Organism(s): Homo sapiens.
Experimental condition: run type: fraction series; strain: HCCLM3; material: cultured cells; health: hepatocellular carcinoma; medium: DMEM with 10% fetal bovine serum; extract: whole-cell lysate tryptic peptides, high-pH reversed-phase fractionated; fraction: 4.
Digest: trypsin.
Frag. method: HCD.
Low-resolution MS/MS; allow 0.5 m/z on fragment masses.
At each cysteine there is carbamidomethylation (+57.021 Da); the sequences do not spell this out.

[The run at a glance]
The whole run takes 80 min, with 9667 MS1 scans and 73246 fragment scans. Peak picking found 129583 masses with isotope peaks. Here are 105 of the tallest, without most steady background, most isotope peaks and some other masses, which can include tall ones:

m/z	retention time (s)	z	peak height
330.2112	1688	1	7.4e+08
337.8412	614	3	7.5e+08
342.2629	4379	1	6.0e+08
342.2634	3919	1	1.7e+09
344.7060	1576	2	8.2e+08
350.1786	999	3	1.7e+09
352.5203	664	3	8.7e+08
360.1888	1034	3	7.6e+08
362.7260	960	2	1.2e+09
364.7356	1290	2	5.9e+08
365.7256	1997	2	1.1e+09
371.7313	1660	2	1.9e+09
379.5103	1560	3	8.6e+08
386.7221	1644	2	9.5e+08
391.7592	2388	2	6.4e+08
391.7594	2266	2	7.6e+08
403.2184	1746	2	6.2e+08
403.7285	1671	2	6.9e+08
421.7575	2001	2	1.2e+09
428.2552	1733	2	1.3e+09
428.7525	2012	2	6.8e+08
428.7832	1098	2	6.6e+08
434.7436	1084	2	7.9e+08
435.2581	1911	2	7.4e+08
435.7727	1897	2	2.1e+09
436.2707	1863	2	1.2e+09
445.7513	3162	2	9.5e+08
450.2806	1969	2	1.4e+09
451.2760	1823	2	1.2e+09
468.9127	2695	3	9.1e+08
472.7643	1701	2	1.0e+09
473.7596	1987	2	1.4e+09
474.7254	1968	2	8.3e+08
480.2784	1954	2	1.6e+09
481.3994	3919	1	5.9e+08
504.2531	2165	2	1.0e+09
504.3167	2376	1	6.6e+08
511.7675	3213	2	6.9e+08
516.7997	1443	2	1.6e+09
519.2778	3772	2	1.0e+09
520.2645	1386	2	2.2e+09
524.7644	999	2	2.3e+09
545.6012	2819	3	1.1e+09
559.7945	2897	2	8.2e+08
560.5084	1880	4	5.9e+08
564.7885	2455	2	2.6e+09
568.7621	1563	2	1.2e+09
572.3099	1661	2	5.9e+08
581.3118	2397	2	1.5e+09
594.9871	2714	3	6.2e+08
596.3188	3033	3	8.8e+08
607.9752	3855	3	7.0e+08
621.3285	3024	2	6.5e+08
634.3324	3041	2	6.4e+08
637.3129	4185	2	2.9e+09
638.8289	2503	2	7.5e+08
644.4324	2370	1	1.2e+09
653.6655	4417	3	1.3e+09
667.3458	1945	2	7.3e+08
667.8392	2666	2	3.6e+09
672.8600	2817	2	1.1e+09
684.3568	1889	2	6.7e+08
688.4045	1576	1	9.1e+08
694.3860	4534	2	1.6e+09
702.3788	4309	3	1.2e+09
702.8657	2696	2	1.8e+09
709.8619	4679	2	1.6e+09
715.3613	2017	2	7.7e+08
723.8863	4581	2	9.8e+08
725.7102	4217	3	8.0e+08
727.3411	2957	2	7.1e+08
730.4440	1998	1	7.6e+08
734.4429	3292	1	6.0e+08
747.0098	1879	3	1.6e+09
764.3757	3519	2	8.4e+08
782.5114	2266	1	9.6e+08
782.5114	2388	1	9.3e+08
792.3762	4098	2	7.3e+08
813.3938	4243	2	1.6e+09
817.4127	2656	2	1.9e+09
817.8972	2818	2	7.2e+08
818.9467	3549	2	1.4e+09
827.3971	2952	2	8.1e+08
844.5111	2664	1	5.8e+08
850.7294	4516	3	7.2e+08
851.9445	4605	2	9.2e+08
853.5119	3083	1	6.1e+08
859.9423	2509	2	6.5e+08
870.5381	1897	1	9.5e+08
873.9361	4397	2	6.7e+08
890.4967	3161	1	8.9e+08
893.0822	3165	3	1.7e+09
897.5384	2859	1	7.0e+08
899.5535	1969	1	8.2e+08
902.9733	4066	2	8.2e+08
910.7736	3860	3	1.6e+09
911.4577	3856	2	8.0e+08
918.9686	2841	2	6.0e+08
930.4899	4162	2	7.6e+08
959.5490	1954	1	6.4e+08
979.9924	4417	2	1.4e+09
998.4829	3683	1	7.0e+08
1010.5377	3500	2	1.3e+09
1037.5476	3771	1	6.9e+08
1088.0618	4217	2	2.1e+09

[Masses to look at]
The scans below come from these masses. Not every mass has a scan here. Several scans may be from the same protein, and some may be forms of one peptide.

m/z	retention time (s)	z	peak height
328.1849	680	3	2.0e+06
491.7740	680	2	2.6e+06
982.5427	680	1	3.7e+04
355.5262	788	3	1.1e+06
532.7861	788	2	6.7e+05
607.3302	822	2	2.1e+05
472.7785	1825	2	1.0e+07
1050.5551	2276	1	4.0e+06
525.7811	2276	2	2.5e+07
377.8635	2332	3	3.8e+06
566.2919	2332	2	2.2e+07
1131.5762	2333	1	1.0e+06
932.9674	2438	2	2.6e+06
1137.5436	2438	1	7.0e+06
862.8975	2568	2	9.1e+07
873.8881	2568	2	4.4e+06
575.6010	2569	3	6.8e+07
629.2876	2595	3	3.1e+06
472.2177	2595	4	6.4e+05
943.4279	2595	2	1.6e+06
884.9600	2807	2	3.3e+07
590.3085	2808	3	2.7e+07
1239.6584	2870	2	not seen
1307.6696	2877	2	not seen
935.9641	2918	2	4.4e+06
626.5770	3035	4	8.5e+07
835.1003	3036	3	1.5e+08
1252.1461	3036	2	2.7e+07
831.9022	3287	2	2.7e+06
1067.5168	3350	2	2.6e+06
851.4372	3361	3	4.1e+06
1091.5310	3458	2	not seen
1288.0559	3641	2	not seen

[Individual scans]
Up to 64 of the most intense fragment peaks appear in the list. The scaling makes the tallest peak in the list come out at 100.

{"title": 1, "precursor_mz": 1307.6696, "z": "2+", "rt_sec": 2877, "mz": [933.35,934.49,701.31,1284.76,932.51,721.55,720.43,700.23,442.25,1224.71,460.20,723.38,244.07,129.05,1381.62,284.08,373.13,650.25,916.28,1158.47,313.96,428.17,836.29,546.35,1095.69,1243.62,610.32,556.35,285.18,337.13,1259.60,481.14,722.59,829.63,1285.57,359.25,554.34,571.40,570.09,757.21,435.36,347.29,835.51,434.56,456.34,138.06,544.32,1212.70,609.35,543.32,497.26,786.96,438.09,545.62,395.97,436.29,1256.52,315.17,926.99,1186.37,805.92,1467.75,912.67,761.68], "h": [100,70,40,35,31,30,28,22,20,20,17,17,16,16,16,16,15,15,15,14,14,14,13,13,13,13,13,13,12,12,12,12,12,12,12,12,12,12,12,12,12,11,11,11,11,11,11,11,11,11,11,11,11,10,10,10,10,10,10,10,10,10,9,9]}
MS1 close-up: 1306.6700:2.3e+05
Peak labels: y1-H2O+ = 129.05, b2+ = 244.07, y3+ = 347.29, b3+ = 373.13, b4-H2O+ = 442.25, b4+ = 460.20, y6+ = 701.31, y20++ = 1186.37, b11+ = 1284.76, b11+ isotope = 1285.57, y12+ = 1467.75
Peptide candidates:
#1 NEESLVFVQTDKPIYKPEQTVK plus a sodium ion in place of a proton (+21.982 Da), site not determined: 40%

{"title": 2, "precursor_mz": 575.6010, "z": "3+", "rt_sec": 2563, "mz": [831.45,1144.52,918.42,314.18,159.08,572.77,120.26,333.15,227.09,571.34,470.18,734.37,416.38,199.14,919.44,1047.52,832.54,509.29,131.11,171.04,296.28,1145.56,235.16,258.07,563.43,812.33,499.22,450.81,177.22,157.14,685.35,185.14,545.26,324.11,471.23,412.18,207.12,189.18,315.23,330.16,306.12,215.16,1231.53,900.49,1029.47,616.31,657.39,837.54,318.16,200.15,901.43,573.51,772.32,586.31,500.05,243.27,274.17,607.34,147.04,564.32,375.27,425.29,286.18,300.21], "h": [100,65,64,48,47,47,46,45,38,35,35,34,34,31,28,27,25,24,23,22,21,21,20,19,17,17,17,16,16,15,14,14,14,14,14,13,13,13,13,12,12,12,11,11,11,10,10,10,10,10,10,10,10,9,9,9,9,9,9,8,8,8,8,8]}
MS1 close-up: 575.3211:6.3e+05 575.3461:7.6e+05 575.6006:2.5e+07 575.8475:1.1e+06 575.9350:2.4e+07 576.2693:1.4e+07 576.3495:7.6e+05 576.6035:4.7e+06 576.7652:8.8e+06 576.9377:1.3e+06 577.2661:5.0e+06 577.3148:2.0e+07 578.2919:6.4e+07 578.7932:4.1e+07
Peak labels: immonium F = 120.26, a2+ = 131.11, y1+ = 147.04, y4++ = 286.18, b3+ = 306.12, y2+ = 333.15, y6++ = 416.38, y7-H2O++ = 450.81, y3+ = 470.18, y3+ isotope = 471.23, y4+ = 571.34, y9++ = 572.77, y10-H2O++ = 607.34, y10++ = 616.31, y5+ = 734.37, y14++ = 812.33, y6+ = 831.45, y6+ isotope = 832.54, y7+ = 918.42, y7+ isotope = 919.44, y8-H2O+ = 1029.47, y8+ = 1047.52, y9+ = 1144.52, y9+ isotope = 1145.56, y10+ = 1231.53
Peptide candidates:
#1 TGFSTSPESPYTHWK: 99%

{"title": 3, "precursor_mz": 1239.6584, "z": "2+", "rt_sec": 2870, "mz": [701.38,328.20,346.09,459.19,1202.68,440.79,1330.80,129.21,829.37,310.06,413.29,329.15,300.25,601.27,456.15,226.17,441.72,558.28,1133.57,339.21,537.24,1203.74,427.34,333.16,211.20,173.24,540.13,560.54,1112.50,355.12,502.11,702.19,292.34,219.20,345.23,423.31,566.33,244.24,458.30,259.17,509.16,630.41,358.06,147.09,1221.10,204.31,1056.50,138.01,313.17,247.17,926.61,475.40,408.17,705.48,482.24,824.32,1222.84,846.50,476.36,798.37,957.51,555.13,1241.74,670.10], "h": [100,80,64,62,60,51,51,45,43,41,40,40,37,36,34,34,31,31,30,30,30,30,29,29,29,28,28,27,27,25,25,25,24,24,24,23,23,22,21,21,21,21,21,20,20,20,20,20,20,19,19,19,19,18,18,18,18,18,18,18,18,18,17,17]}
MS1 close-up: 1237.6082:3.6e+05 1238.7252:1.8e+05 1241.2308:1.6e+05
Peak labels: y1+ = 147.09, b2+ = 259.17, b3-H2O+ = 328.20, b3+ = 346.09, y4-NH3+ = 458.30, b4+ = 459.19, y4+ = 475.40, b5+ = 558.28, y6+ = 701.38, y6+ isotope = 702.19, b6+ = 705.48, y7+ = 829.37, y10+ = 1202.68, y10+ isotope = 1203.74, y11+ = 1330.80
Peptide candidates:
#1 EESLVFVQTDKPIYKPEQTVK: 99%

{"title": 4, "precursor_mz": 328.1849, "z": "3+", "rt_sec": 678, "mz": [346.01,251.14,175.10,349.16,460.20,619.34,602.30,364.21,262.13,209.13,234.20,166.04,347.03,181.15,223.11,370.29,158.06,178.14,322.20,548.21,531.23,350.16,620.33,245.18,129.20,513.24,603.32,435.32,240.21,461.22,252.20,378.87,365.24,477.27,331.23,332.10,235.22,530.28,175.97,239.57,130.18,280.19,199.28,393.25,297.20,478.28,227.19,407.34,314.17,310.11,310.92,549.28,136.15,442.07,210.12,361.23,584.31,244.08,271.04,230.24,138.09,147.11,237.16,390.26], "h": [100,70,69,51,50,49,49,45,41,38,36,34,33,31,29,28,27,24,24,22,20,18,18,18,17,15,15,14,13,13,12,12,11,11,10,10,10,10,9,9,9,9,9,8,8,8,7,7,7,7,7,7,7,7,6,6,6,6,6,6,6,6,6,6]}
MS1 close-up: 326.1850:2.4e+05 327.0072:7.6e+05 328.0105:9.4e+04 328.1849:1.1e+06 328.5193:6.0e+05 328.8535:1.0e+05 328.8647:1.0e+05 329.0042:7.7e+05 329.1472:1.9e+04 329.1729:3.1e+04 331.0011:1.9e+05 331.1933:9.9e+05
Peak labels: y1-NH3+ = 158.06, y1+ = 175.10, b2-H2O+ or b4-H2O++ = 209.13, b2+ = 227.19, y4++ = 239.57, y2-H2O+ = 244.08, y2+ = 262.13, y6++ = 310.11, parent-H2O+++ = 322.20, y3+ = 349.16, b7++ = 361.23, b3+ = 364.21, b3+ isotope = 365.24, y7++ = 378.87, y8++ or b4+ = 435.32, y4+ = 477.27, y5-NH3+ = 531.23, y5+ = 548.21, y5+ isotope = 549.28, y6+ = 619.34, y6+ isotope = 620.33
Peptide candidates:
#1 LLHAAQSSR: 99%

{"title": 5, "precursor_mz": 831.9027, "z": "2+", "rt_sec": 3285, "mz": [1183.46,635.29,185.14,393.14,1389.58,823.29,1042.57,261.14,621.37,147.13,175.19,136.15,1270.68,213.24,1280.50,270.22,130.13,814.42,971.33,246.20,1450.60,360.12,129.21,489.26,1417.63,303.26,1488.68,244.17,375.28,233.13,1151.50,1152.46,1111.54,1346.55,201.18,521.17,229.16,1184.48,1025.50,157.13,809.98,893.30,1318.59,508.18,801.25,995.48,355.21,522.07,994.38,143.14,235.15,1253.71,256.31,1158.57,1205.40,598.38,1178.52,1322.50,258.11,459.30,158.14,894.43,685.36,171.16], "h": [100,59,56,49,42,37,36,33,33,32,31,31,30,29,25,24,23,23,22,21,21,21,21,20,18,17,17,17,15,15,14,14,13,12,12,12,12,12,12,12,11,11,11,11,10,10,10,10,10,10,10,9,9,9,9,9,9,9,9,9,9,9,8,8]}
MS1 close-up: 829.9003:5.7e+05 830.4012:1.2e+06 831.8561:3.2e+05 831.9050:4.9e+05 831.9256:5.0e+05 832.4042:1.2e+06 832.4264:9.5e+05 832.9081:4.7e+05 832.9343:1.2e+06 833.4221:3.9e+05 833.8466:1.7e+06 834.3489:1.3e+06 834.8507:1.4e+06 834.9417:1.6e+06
Peak labels: y1-NH3+ = 130.13, immonium Y = 136.15, y1+ = 147.13, a2+ = 185.14, b2+ = 213.24, y2-NH3+ = 229.16, y2+ = 246.20, b3+ = 270.22, a4+ = 355.21, parent-H2O++ = 823.29, y10+ = 1151.50, b11+ = 1183.46, b11+ isotope = 1184.48, y11+ = 1280.50, a12+ = 1318.59, b12+ = 1346.55, b13+ = 1417.63, y13+ = 1450.60, a14+ = 1488.68
Peptide candidates:
#1 VIGIECSSISDYAVK with a sodium ion in place of a proton (+21.982 Da) (unlocalised): 90%

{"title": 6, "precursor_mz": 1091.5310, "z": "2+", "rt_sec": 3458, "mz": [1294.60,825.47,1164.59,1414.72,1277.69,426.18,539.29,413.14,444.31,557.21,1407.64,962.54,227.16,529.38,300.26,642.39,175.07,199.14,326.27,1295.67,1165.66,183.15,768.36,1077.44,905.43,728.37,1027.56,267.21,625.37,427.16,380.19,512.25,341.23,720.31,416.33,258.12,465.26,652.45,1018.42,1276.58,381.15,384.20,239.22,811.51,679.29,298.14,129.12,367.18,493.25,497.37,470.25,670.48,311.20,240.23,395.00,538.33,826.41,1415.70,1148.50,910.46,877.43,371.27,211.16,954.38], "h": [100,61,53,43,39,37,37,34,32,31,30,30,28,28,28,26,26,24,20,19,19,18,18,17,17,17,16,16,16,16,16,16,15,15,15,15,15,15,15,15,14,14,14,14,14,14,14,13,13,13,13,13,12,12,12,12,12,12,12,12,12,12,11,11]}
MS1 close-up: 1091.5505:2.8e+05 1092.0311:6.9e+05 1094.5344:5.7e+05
Peak labels: y1+ = 175.07, a2+ = 199.14, b2+ = 227.16, y3-H2O+ = 371.27, a4+ = 465.26, b4+ = 493.25, y9++ = 539.29, a5+ = 625.37, y6+ = 720.31, b6+ = 768.36, a7+ = 877.43, b7+ = 905.43, y8+ = 962.54, b8+ = 1018.42, y9+ or a9+ = 1077.44, y10+ = 1164.59, y10+ isotope = 1165.66, y11+ = 1277.69, y12+ = 1414.72, y12+ isotope = 1415.70
Peptide candidates:
#1 LIEHCDHISDEISIMTLR: 99%

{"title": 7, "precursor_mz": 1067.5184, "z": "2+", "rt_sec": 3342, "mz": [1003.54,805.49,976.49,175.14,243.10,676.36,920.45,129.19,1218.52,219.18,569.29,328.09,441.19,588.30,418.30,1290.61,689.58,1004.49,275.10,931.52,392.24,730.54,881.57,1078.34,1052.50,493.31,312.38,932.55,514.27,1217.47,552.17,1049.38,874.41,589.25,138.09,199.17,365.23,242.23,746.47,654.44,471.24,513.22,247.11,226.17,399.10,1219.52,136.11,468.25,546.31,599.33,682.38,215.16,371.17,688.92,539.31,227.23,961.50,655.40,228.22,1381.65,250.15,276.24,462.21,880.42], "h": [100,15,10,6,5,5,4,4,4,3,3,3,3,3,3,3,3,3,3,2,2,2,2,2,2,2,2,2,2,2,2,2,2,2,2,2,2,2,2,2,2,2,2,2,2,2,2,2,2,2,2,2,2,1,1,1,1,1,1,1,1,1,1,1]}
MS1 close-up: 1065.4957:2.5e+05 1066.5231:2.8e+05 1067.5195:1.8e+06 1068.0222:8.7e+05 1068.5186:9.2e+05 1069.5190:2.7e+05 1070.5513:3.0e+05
Peak labels: y1+ = 175.14, b2+ = 219.18, a3+ = 328.09, b4+ = 493.31, y8+ or b9+ = 1003.54
Peptide candidates:
#1 MSHHPSGLRAGFSSTSYRR: 90%

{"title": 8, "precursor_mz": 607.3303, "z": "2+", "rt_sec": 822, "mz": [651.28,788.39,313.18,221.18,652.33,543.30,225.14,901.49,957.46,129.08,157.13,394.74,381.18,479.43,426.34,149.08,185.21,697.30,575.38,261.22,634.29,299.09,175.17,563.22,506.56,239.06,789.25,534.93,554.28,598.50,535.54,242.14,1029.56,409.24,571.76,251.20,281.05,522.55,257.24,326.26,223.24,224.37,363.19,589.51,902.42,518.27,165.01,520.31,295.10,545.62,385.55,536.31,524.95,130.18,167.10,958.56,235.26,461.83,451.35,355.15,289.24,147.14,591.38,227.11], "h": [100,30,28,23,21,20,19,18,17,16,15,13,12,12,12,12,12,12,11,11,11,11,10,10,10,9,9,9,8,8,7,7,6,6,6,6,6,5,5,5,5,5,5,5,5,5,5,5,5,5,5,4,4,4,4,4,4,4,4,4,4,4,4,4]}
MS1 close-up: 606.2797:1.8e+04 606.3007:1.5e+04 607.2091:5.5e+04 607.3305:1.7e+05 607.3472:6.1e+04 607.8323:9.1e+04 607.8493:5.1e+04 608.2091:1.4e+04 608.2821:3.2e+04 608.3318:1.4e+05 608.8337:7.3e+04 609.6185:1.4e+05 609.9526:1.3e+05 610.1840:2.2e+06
Peak labels: a2+ or y1-H2O+ = 157.13, b2-H2O+ = 167.10, y1+ = 175.17, b2+ = 185.21, y2+ = 289.24, b3-H2O+ = 295.10, b3+ = 313.18, y5++ = 326.26, y6++ or b7++ = 394.74, b4+ or y3+ = 426.34, y7++ = 451.35, y4+ = 554.28, b5+ = 563.22, parent-H2O++ = 598.50, y5-NH3+ = 634.29, y5+ = 651.28, y5+ isotope = 652.33, y6+ or b7+ = 788.39, y7+ = 901.49, y7+ isotope = 902.42, y8+ = 1029.56
Peptide candidates:
#1 ALQLHPQHNR: 99%

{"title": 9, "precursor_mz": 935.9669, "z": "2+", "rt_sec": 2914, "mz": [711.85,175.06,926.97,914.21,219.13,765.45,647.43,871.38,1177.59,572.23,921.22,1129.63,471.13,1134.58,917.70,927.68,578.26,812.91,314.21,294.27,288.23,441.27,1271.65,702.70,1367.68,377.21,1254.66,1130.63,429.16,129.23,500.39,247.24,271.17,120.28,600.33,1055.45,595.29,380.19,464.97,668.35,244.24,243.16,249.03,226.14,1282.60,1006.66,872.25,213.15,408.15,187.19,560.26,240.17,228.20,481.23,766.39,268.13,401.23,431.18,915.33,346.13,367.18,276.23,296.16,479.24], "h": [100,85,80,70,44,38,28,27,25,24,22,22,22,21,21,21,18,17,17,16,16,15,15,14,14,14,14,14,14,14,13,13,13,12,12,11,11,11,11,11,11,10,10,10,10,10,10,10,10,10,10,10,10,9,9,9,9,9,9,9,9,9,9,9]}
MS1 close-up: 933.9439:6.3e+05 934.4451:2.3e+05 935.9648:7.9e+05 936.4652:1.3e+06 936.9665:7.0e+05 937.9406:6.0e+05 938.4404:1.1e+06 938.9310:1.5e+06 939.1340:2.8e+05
Peak labels: immonium F = 120.28, y1+ = 175.06, a2+ = 219.13, b2+ = 247.24, y2-NH3+ = 271.17, y2+ = 288.23, b4+ = 471.13, a5+ or y5-NH3+ = 572.23, b5+ = 600.33, y14++ = 812.91, parent-H2O++ = 926.97, y11+ = 1271.65, b11+ = 1282.60
Peptide candidates:
#1 VFSDEVQQQAQLSTIR with a sodium ion in place of a proton (+21.982 Da) (unlocalised): 25%

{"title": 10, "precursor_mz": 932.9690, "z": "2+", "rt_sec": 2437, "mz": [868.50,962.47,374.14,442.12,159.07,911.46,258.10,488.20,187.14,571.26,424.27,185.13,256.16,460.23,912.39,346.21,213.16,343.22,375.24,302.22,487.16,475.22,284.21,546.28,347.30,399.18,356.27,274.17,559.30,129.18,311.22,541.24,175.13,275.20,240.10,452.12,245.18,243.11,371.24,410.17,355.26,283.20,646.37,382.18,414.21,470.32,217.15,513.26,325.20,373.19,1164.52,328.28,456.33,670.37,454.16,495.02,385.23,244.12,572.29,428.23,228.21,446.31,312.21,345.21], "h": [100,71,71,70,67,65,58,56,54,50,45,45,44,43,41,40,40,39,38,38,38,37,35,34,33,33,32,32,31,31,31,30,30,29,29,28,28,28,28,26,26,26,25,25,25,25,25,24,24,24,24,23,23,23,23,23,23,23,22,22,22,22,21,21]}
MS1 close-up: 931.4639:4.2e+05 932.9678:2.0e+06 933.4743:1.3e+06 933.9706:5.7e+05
Peak labels: a2+ = 159.07, b2+ = 187.14, a3+ = 274.17, b3+ = 302.22, y3-H2O+ = 356.27, b4-H2O+ = 371.24, y3+ = 374.14, b5-H2O+ = 442.12, b5+ = 460.23, y4+ = 475.22, b6-H2O+ = 541.24, y5+ = 546.28, b6+ = 559.30, y9+ = 962.47, y11+ = 1164.52
Peptide candidates:
#1 SVDSAVAATTPTSMATVQK: 99%

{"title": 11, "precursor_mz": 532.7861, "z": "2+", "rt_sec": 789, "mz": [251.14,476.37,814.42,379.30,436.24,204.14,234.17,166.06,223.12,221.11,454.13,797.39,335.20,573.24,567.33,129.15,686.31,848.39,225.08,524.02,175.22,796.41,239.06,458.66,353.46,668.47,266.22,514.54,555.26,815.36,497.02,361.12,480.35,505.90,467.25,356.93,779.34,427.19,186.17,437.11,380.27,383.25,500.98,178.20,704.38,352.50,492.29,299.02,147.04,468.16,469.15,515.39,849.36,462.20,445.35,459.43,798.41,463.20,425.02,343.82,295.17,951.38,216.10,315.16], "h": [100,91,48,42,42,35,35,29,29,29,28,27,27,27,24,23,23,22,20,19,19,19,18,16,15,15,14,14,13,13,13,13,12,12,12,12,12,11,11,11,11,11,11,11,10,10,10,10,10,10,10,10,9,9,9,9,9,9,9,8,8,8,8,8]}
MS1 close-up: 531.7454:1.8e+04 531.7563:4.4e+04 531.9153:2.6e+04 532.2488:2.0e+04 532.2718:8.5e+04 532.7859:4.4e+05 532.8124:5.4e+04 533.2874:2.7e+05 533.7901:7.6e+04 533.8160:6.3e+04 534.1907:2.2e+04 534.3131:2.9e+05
Peak labels: y1-H2O+ = 129.15, y1+ = 147.04, y2-H2O+ = 186.17, y2+ = 204.14, a2+ = 223.12, b2+ = 251.14, y3+ = 335.20, y6++ = 343.82, b3-H2O+ = 361.12, b3+ = 379.30, b3+ isotope = 380.27, y4+ = 436.24, y4+ isotope = 437.11, y8++ = 476.37, b4+ = 492.29, parent-H2O++ = 524.02, y5-H2O+ = 555.26, y5+ = 573.24, y6+ = 686.31, y7-H2O+ = 796.41, y7-NH3+ = 797.39, y7-NH3+ isotope = 798.41, y7+ = 814.42, y7+ isotope = 815.36, y8+ = 951.38
Peptide candidates:
#1 LHQLHTMGK: 99%

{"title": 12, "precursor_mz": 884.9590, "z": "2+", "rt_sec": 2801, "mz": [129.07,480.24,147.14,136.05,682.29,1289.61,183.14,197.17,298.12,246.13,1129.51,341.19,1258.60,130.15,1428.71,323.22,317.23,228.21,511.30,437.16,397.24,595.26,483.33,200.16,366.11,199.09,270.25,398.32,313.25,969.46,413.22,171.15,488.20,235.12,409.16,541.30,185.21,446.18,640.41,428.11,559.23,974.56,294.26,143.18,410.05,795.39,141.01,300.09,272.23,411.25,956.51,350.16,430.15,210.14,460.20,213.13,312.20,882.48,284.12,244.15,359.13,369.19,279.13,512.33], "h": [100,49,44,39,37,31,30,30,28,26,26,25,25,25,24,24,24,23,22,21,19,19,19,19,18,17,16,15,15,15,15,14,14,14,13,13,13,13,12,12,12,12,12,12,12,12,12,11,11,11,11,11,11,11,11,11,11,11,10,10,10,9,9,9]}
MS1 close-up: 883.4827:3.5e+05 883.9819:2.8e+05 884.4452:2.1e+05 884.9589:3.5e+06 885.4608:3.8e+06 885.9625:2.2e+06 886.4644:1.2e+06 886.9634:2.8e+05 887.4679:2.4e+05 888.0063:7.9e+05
Relative to scan 5, the neutral mass is about 106.11 Da heavier. Recurring here: scan 5's y1+ and y2+. Shifted by that mass: scan 5's b11+ to 1289.61 (b12+ here).
Peak labels: y1-H2O+ = 129.07, immonium Y = 136.05, y1+ = 147.14, a2+ = 200.16, b2-H2O+ = 210.14, b2+ = 228.21, y2+ = 246.13, a3+ = 313.25, y3+ = 317.23, b3-H2O+ = 323.22, b3+ = 341.19, y4+ = 480.24, a5+ = 483.33, b5+ = 511.30, b5+ isotope = 512.33, y5+ = 595.26, b6+ = 640.41, y6+ = 682.29, y7+ = 795.39, y8+ = 882.48, b9-H2O+ = 956.51, y9+ = 969.46, b9+ = 974.56, y10+ = 1129.51, y11+ = 1258.60, b12+ = 1289.61, y13+ = 1428.71
Peptide candidates:
#1 KVIGIECSSISDYAVK: 99%

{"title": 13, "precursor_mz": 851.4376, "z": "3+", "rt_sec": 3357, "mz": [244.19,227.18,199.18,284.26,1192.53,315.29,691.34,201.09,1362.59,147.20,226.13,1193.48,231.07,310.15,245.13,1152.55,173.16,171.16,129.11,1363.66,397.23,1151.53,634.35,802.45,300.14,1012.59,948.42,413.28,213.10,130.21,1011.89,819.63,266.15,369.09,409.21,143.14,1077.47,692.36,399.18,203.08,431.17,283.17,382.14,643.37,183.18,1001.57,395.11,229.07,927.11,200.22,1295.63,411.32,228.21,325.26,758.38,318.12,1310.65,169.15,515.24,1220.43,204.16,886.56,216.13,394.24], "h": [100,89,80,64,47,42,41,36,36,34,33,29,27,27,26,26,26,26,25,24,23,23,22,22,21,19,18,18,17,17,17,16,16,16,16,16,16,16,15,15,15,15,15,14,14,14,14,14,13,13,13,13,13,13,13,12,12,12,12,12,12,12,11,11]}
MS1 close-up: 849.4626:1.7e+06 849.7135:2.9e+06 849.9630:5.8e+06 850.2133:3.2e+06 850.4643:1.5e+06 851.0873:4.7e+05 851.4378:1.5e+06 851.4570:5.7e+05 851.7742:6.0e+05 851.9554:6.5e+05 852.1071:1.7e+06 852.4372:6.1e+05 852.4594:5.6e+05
Peak labels: none
Peptide candidates: unidentified

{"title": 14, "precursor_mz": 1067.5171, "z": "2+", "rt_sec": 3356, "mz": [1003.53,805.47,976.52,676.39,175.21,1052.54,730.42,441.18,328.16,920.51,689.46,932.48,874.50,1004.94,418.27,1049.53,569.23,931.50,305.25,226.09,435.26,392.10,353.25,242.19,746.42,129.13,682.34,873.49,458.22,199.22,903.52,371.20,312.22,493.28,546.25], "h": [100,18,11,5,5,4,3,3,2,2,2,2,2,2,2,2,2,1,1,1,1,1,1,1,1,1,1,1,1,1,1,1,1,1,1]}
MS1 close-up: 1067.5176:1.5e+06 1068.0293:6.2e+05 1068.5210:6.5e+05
Peak labels: y1+ = 175.21, a3+ = 328.16, y8+ or b9+ = 1003.53
Peptide candidates:
#1 MSHHPSGLRAGFSSTSYRR: 60%
#2 KAAM[Oxidation]KTAEEFLQQMNYSK: 20%

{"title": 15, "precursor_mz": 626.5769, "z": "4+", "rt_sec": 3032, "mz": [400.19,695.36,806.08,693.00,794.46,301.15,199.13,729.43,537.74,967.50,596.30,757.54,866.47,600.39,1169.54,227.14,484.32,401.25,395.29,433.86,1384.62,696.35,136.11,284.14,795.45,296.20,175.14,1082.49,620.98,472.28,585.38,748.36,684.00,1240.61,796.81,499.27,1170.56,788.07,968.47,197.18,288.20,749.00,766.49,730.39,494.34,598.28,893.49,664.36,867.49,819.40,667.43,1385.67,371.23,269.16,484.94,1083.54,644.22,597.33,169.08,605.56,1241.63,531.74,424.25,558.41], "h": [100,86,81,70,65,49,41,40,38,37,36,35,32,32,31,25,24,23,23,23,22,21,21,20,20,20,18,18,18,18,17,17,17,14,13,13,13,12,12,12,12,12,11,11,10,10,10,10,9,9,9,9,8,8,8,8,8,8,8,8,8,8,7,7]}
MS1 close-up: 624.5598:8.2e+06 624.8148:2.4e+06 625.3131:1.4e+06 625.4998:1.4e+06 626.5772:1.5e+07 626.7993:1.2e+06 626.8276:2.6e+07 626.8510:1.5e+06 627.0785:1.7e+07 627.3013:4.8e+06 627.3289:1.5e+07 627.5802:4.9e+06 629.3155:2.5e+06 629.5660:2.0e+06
Peak labels: immonium Y = 136.11, y1+ = 175.14, y2+ = 288.20, b2+ = 301.15, b3+ = 400.19, y3+ = 401.25, y7++ = 433.86, y4+ = 472.28, y8++ = 484.32, y15-H2O+++ = 531.74, y15+++ = 537.74, y10++ = 585.38, b5+ = 596.30, b5+ isotope = 597.33, y5+ = 600.39, y11++ = 620.98, y12++ = 664.36, y13-H2O++ = 684.00, y13++ = 693.00, b6+ = 695.36, b6+ isotope = 696.35, y6+ = 729.43, y6+ isotope = 730.39, y14-H2O++ = 748.36, y14++ = 757.54, a7+ = 766.49, b7+ = 794.46, b7+ isotope = 795.45, y15++ = 806.08, b16++ = 819.40, y7+ = 866.47, y7+ isotope = 867.49, b8+ = 893.49, y8+ = 967.50, y8+ isotope = 968.47, y9+ = 1082.49, y9+ isotope = 1083.54, y10+ = 1169.54, y11+ = 1240.61, y11+ isotope = 1241.63, y13+ = 1384.62, y13+ isotope = 1385.67
Peptide candidates:
#1 YHVPVVVVPEGSASDTHEQAILR: 99%

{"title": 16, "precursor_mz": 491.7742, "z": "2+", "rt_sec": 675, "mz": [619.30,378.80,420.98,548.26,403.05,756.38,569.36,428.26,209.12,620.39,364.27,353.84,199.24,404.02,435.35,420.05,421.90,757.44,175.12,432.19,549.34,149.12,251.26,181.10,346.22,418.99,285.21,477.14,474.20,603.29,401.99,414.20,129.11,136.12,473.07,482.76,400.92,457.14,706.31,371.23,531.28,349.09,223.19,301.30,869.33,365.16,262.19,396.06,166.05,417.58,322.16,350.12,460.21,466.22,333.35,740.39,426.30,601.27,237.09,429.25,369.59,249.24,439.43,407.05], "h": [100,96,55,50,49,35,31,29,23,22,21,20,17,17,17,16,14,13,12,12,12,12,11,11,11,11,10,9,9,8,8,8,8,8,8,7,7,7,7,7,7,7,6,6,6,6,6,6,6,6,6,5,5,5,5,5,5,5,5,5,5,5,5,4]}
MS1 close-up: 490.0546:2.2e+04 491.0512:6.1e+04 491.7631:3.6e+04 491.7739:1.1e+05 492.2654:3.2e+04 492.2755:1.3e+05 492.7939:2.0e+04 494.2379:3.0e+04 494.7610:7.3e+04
Same neutral mass as scan 4, at another charge and at about the same time. Recurring here: that scan's b3+, y1+, y2+, y3+, y4+, y5+, y6+ and y7++.
Peak labels: y1+ = 175.12, a2+ = 199.24, b2-H2O+ = 209.12, y2+ = 262.19, b3-H2O+ = 346.22, y3+ = 349.09, b3+ = 364.27, b3+ isotope = 365.16, y7++ = 378.80, b4+ or y8++ = 435.35, y4-NH3+ = 460.21, y4+ = 477.14, parent-H2O++ = 482.76, y5-NH3+ = 531.28, y5+ = 548.26, y5+ isotope = 549.34, y6-H2O+ = 601.27, y6+ = 619.30, y6+ isotope = 620.39, y7+ = 756.38, y7+ isotope = 757.44
Peptide candidates:
#1 LLHAAQSSR: 99%

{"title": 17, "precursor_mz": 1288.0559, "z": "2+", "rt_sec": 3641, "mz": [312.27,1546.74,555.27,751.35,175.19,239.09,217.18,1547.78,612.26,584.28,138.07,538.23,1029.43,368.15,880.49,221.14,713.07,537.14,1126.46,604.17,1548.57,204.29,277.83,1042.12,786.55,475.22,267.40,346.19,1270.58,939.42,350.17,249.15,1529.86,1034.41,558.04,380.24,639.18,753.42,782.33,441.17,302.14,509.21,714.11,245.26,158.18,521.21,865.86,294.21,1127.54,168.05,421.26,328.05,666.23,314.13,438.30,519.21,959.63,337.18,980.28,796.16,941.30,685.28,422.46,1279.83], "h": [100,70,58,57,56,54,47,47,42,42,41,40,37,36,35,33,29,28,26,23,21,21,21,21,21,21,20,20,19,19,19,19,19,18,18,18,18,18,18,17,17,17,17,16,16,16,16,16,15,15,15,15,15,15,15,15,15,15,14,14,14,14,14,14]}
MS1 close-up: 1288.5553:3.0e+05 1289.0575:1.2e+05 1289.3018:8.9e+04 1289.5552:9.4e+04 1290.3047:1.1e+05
Peak labels: y1-NH3+ = 158.18, y1+ = 175.19, a2+ = 217.18, b2+ = 245.26, y2-H2O+ = 294.21, y2+ = 312.27, b3-H2O+ = 328.05, b3+ = 346.19, y3+ = 441.17, b4+ = 475.22, a5+ = 584.28, y4+ = 604.17, b5+ = 612.26, a6+ = 685.28, y5+ = 751.35, b7-H2O+ = 782.33, y6+ = 880.49, b9+ = 1029.43, y16-H2O++ = 1042.12, y8+ or b10+ = 1126.46, y11+ = 1546.74, y11+ isotope = 1547.78
Peptide candidates:
#1 MITEHTSNDPYCFVEFYEHR: 99%

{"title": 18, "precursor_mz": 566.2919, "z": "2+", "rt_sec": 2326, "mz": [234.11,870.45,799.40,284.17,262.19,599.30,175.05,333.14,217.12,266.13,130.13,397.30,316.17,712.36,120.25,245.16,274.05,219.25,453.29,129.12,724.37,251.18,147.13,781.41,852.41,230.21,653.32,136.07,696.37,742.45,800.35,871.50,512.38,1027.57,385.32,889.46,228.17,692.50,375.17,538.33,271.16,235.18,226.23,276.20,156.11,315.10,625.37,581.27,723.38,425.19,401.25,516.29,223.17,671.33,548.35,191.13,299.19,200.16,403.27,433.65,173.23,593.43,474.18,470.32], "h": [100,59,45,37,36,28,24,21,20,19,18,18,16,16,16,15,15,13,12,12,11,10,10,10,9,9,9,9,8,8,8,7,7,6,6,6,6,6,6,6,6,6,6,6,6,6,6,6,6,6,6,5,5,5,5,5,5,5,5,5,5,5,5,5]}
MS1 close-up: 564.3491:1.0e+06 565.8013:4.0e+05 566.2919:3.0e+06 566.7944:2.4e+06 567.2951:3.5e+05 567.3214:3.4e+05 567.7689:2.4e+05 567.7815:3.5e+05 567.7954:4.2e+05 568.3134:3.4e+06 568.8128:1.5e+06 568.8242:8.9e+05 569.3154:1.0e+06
Peak labels: immonium F = 120.25, y1-H2O+ = 129.12, y1-NH3+ = 130.13, y1+ = 147.13, a2+ = 234.11, b2-NH3+ = 245.16, b2+ = 262.19, y2-H2O+ = 266.13, y2+ = 284.17, b3-H2O+ = 315.10, b3-NH3+ = 316.17, b3+ = 333.14, y3+ = 397.30, b4-NH3+ = 403.27, y4+ = 512.38, b5-NH3+ = 516.29, y5-H2O+ = 581.27, y5+ = 599.30, y6+ = 712.36, y7-H2O+ = 781.41, y7+ = 799.40, y7+ isotope = 800.35, y8-H2O+ = 852.41, y8+ = 870.45, y8+ isotope = 871.50
Peptide candidates:
#1 NFASLSDLHK: 99%

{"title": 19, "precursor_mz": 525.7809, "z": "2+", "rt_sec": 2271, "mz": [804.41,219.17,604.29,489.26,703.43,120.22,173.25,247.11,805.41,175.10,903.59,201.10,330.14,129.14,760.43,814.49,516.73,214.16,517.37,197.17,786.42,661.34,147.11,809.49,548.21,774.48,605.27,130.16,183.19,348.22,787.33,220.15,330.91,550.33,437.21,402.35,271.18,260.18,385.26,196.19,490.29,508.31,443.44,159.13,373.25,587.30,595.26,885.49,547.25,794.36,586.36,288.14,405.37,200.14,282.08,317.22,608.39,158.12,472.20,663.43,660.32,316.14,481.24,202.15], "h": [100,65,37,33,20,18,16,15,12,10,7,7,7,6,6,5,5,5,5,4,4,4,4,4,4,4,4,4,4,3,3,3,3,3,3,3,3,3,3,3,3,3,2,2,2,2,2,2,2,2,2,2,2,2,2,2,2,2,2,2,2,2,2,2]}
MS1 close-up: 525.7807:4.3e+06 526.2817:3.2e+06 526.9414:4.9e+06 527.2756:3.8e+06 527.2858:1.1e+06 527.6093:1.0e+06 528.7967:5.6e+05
Peak labels: y1-NH3+ = 158.12, y1+ = 175.10, a2+ = 219.17, b2+ = 247.11, y2-NH3+ = 271.18, y2+ = 288.14, b3-H2O+ = 330.14, b3+ = 348.22, y3-NH3+ = 385.26, y3+ = 402.35, y4+ = 489.26, y4+ isotope = 490.29, y5-H2O+ = 586.36, y5-NH3+ = 587.30, y5+ = 604.29, y5+ isotope = 605.27, y6+ = 703.43, y7-H2O+ = 786.42, y7+ = 804.41, y7+ isotope = 805.41, y8-H2O+ = 885.49, y8+ = 903.59
Peptide candidates:
#1 FVTVDSNLR: 99%

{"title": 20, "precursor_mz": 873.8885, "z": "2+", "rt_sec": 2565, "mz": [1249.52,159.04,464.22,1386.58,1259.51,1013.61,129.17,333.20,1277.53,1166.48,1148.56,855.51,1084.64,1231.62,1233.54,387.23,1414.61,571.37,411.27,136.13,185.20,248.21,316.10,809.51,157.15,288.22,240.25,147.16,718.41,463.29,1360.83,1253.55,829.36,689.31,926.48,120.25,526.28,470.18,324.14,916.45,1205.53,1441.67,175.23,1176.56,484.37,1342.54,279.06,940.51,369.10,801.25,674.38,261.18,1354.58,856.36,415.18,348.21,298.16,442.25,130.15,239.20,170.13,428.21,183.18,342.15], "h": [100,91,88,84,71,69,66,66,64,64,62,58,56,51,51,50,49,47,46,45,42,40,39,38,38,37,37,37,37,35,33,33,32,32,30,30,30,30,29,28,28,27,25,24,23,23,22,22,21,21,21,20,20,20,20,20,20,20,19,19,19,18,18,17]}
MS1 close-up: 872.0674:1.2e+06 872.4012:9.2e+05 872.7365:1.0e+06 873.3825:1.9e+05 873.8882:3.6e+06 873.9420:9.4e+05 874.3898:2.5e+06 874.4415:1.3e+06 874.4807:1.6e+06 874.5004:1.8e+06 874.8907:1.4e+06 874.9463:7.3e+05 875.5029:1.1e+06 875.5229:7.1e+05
Relative to scan 2, the neutral mass is about 21.98 Da heavier. The peaks in common include that scan's y1+, y2+, y3+ and y4+. Shifted by that mass: that scan's y9+ to 1166.48, y10+ to 1253.55.
Peak labels: immonium F = 120.25, y1-H2O+ = 129.17, immonium Y = 136.13, y1+ = 147.16, b3-H2O+ = 288.22, y2+ = 333.20, y3+ = 470.18, y8-H2O++ = 526.28, y4+ = 571.37, b8+ = 829.36, b9+ = 916.45, y9+ = 1166.48, b11+ = 1176.56, y10+ = 1253.55, b12-H2O+ = 1259.51, b12+ = 1277.53, y11+ = 1354.58, b13+ = 1414.61, y12+ = 1441.67
Peptide candidates:
#1 TGFSTSPESPYTHWK plus a sodium ion in place of a proton (+21.982 Da), site not determined: 90%

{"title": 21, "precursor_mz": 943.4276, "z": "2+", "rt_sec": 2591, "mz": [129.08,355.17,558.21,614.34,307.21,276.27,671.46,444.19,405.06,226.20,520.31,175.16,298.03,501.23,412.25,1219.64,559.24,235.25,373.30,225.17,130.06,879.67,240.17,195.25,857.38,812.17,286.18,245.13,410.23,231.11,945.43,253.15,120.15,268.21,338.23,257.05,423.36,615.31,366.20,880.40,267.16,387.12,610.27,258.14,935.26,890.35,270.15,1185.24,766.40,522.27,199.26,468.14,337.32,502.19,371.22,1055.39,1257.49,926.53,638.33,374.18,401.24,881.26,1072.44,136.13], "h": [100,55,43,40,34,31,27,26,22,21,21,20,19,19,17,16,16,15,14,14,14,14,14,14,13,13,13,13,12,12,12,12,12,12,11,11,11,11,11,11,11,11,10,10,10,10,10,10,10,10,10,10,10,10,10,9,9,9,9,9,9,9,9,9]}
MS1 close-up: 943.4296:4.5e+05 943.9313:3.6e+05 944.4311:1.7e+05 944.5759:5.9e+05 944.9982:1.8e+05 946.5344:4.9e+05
Peak labels: y1-H2O+ = 129.08, b2+ = 276.27, y2+ = 307.21, b3-H2O+ = 387.12, b3+ = 405.06, y3+ = 444.19, y4+ = 501.23, b4+ = 520.31, y5+ = 558.21, y5+ isotope = 559.24, y11++ = 610.27, y6+ = 671.46, y8+ = 857.38, y10+ = 1072.44, y11+ = 1219.64
Peptide candidates:
#1 FKEDFFQSGEIGGHCK: 99%

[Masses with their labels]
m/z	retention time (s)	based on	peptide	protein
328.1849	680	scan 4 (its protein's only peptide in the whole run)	LLHAAQSSR	DUS2 (rests on one peptide)
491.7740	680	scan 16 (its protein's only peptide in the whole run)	LLHAAQSSR	DUS2 (rests on one peptide)
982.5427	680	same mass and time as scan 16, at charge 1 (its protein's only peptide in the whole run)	LLHAAQSSR	DUS2 (rests on one peptide)
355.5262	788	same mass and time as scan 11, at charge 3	LHQLHTMGK	SREBF1
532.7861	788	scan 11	LHQLHTMGK	SREBF1
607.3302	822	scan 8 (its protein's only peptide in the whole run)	ALQLHPQHNR	TMTC1 (rests on one peptide)
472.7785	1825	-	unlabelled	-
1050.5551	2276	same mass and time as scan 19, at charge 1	FVTVDSNLR	A2M of Bos taurus, a contaminant
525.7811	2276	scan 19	FVTVDSNLR	A2M of Bos taurus, a contaminant
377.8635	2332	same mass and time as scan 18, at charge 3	NFASLSDLHK	NUDT19
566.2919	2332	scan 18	NFASLSDLHK	NUDT19
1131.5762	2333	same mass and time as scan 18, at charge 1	NFASLSDLHK	NUDT19
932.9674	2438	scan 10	SVDSAVAATTPTSMATVQK	CUSTOS
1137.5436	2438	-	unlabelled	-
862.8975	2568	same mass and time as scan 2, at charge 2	TGFSTSPESPYTHWK	PRMT1
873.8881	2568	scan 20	TGFSTSPESPYTHWK + a sodium ion in place of a proton (+21.982 Da) (site open)	PRMT1
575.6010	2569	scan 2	TGFSTSPESPYTHWK	PRMT1
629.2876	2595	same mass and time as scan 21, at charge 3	FKEDFFQSGEIGGHCK	EOGT
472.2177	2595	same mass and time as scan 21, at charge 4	FKEDFFQSGEIGGHCK	EOGT
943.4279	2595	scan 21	FKEDFFQSGEIGGHCK	EOGT
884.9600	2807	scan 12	KVIGIECSSISDYAVK	PRMT1
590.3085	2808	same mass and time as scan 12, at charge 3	KVIGIECSSISDYAVK	PRMT1
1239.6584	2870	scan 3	EESLVFVQTDKPIYKPEQTVK	A2M of Bos taurus, a contaminant
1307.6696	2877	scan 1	NEESLVFVQTDKPIYKPEQTVK and a sodium ion in place of a proton (+21.982 Da), position not fixed by the fragments (only a guess)	A2M of Bos taurus, a contaminant, if the peptide is right
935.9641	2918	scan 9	VFSDEVQQQAQLSTIR and a sodium ion in place of a proton (+21.982 Da), position not fixed by the fragments (only a guess)	EIF3L, if the peptide is right
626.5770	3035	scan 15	YHVPVVVVPEGSASDTHEQAILR	RPN2
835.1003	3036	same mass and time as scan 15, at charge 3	YHVPVVVVPEGSASDTHEQAILR	RPN2
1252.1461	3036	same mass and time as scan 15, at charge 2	YHVPVVVVPEGSASDTHEQAILR	RPN2
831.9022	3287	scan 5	VIGIECSSISDYAVK plus a sodium ion in place of a proton (+21.982 Da), site not determined	PRMT1
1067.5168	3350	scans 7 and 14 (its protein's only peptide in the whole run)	MSHHPSGLRAGFSSTSYRR	PRPH (rests on one peptide)
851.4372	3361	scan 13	unlabelled	-
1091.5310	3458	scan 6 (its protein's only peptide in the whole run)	LIEHCDHISDEISIMTLR	FHIP2A (rests on one peptide)
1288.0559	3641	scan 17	MITEHTSNDPYCFVEFYEHR	TIAL1

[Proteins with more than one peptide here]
- Scans 2, 5, 12 and 20: 3 peptides of Protein arginine N-methyltransferase 1 (PRMT1, Q99873). These scans cover residues 113-128 and 299-313 of its 371 residues.
- Scans 3 and 19: 2 peptides of Alpha-2-macroglobulin (A2M, Q7SIH1, Bos taurus), a common contaminant. These scans cover residues 125-145 and 352-360 of its 1510 residues. Scan 1 may belong here too.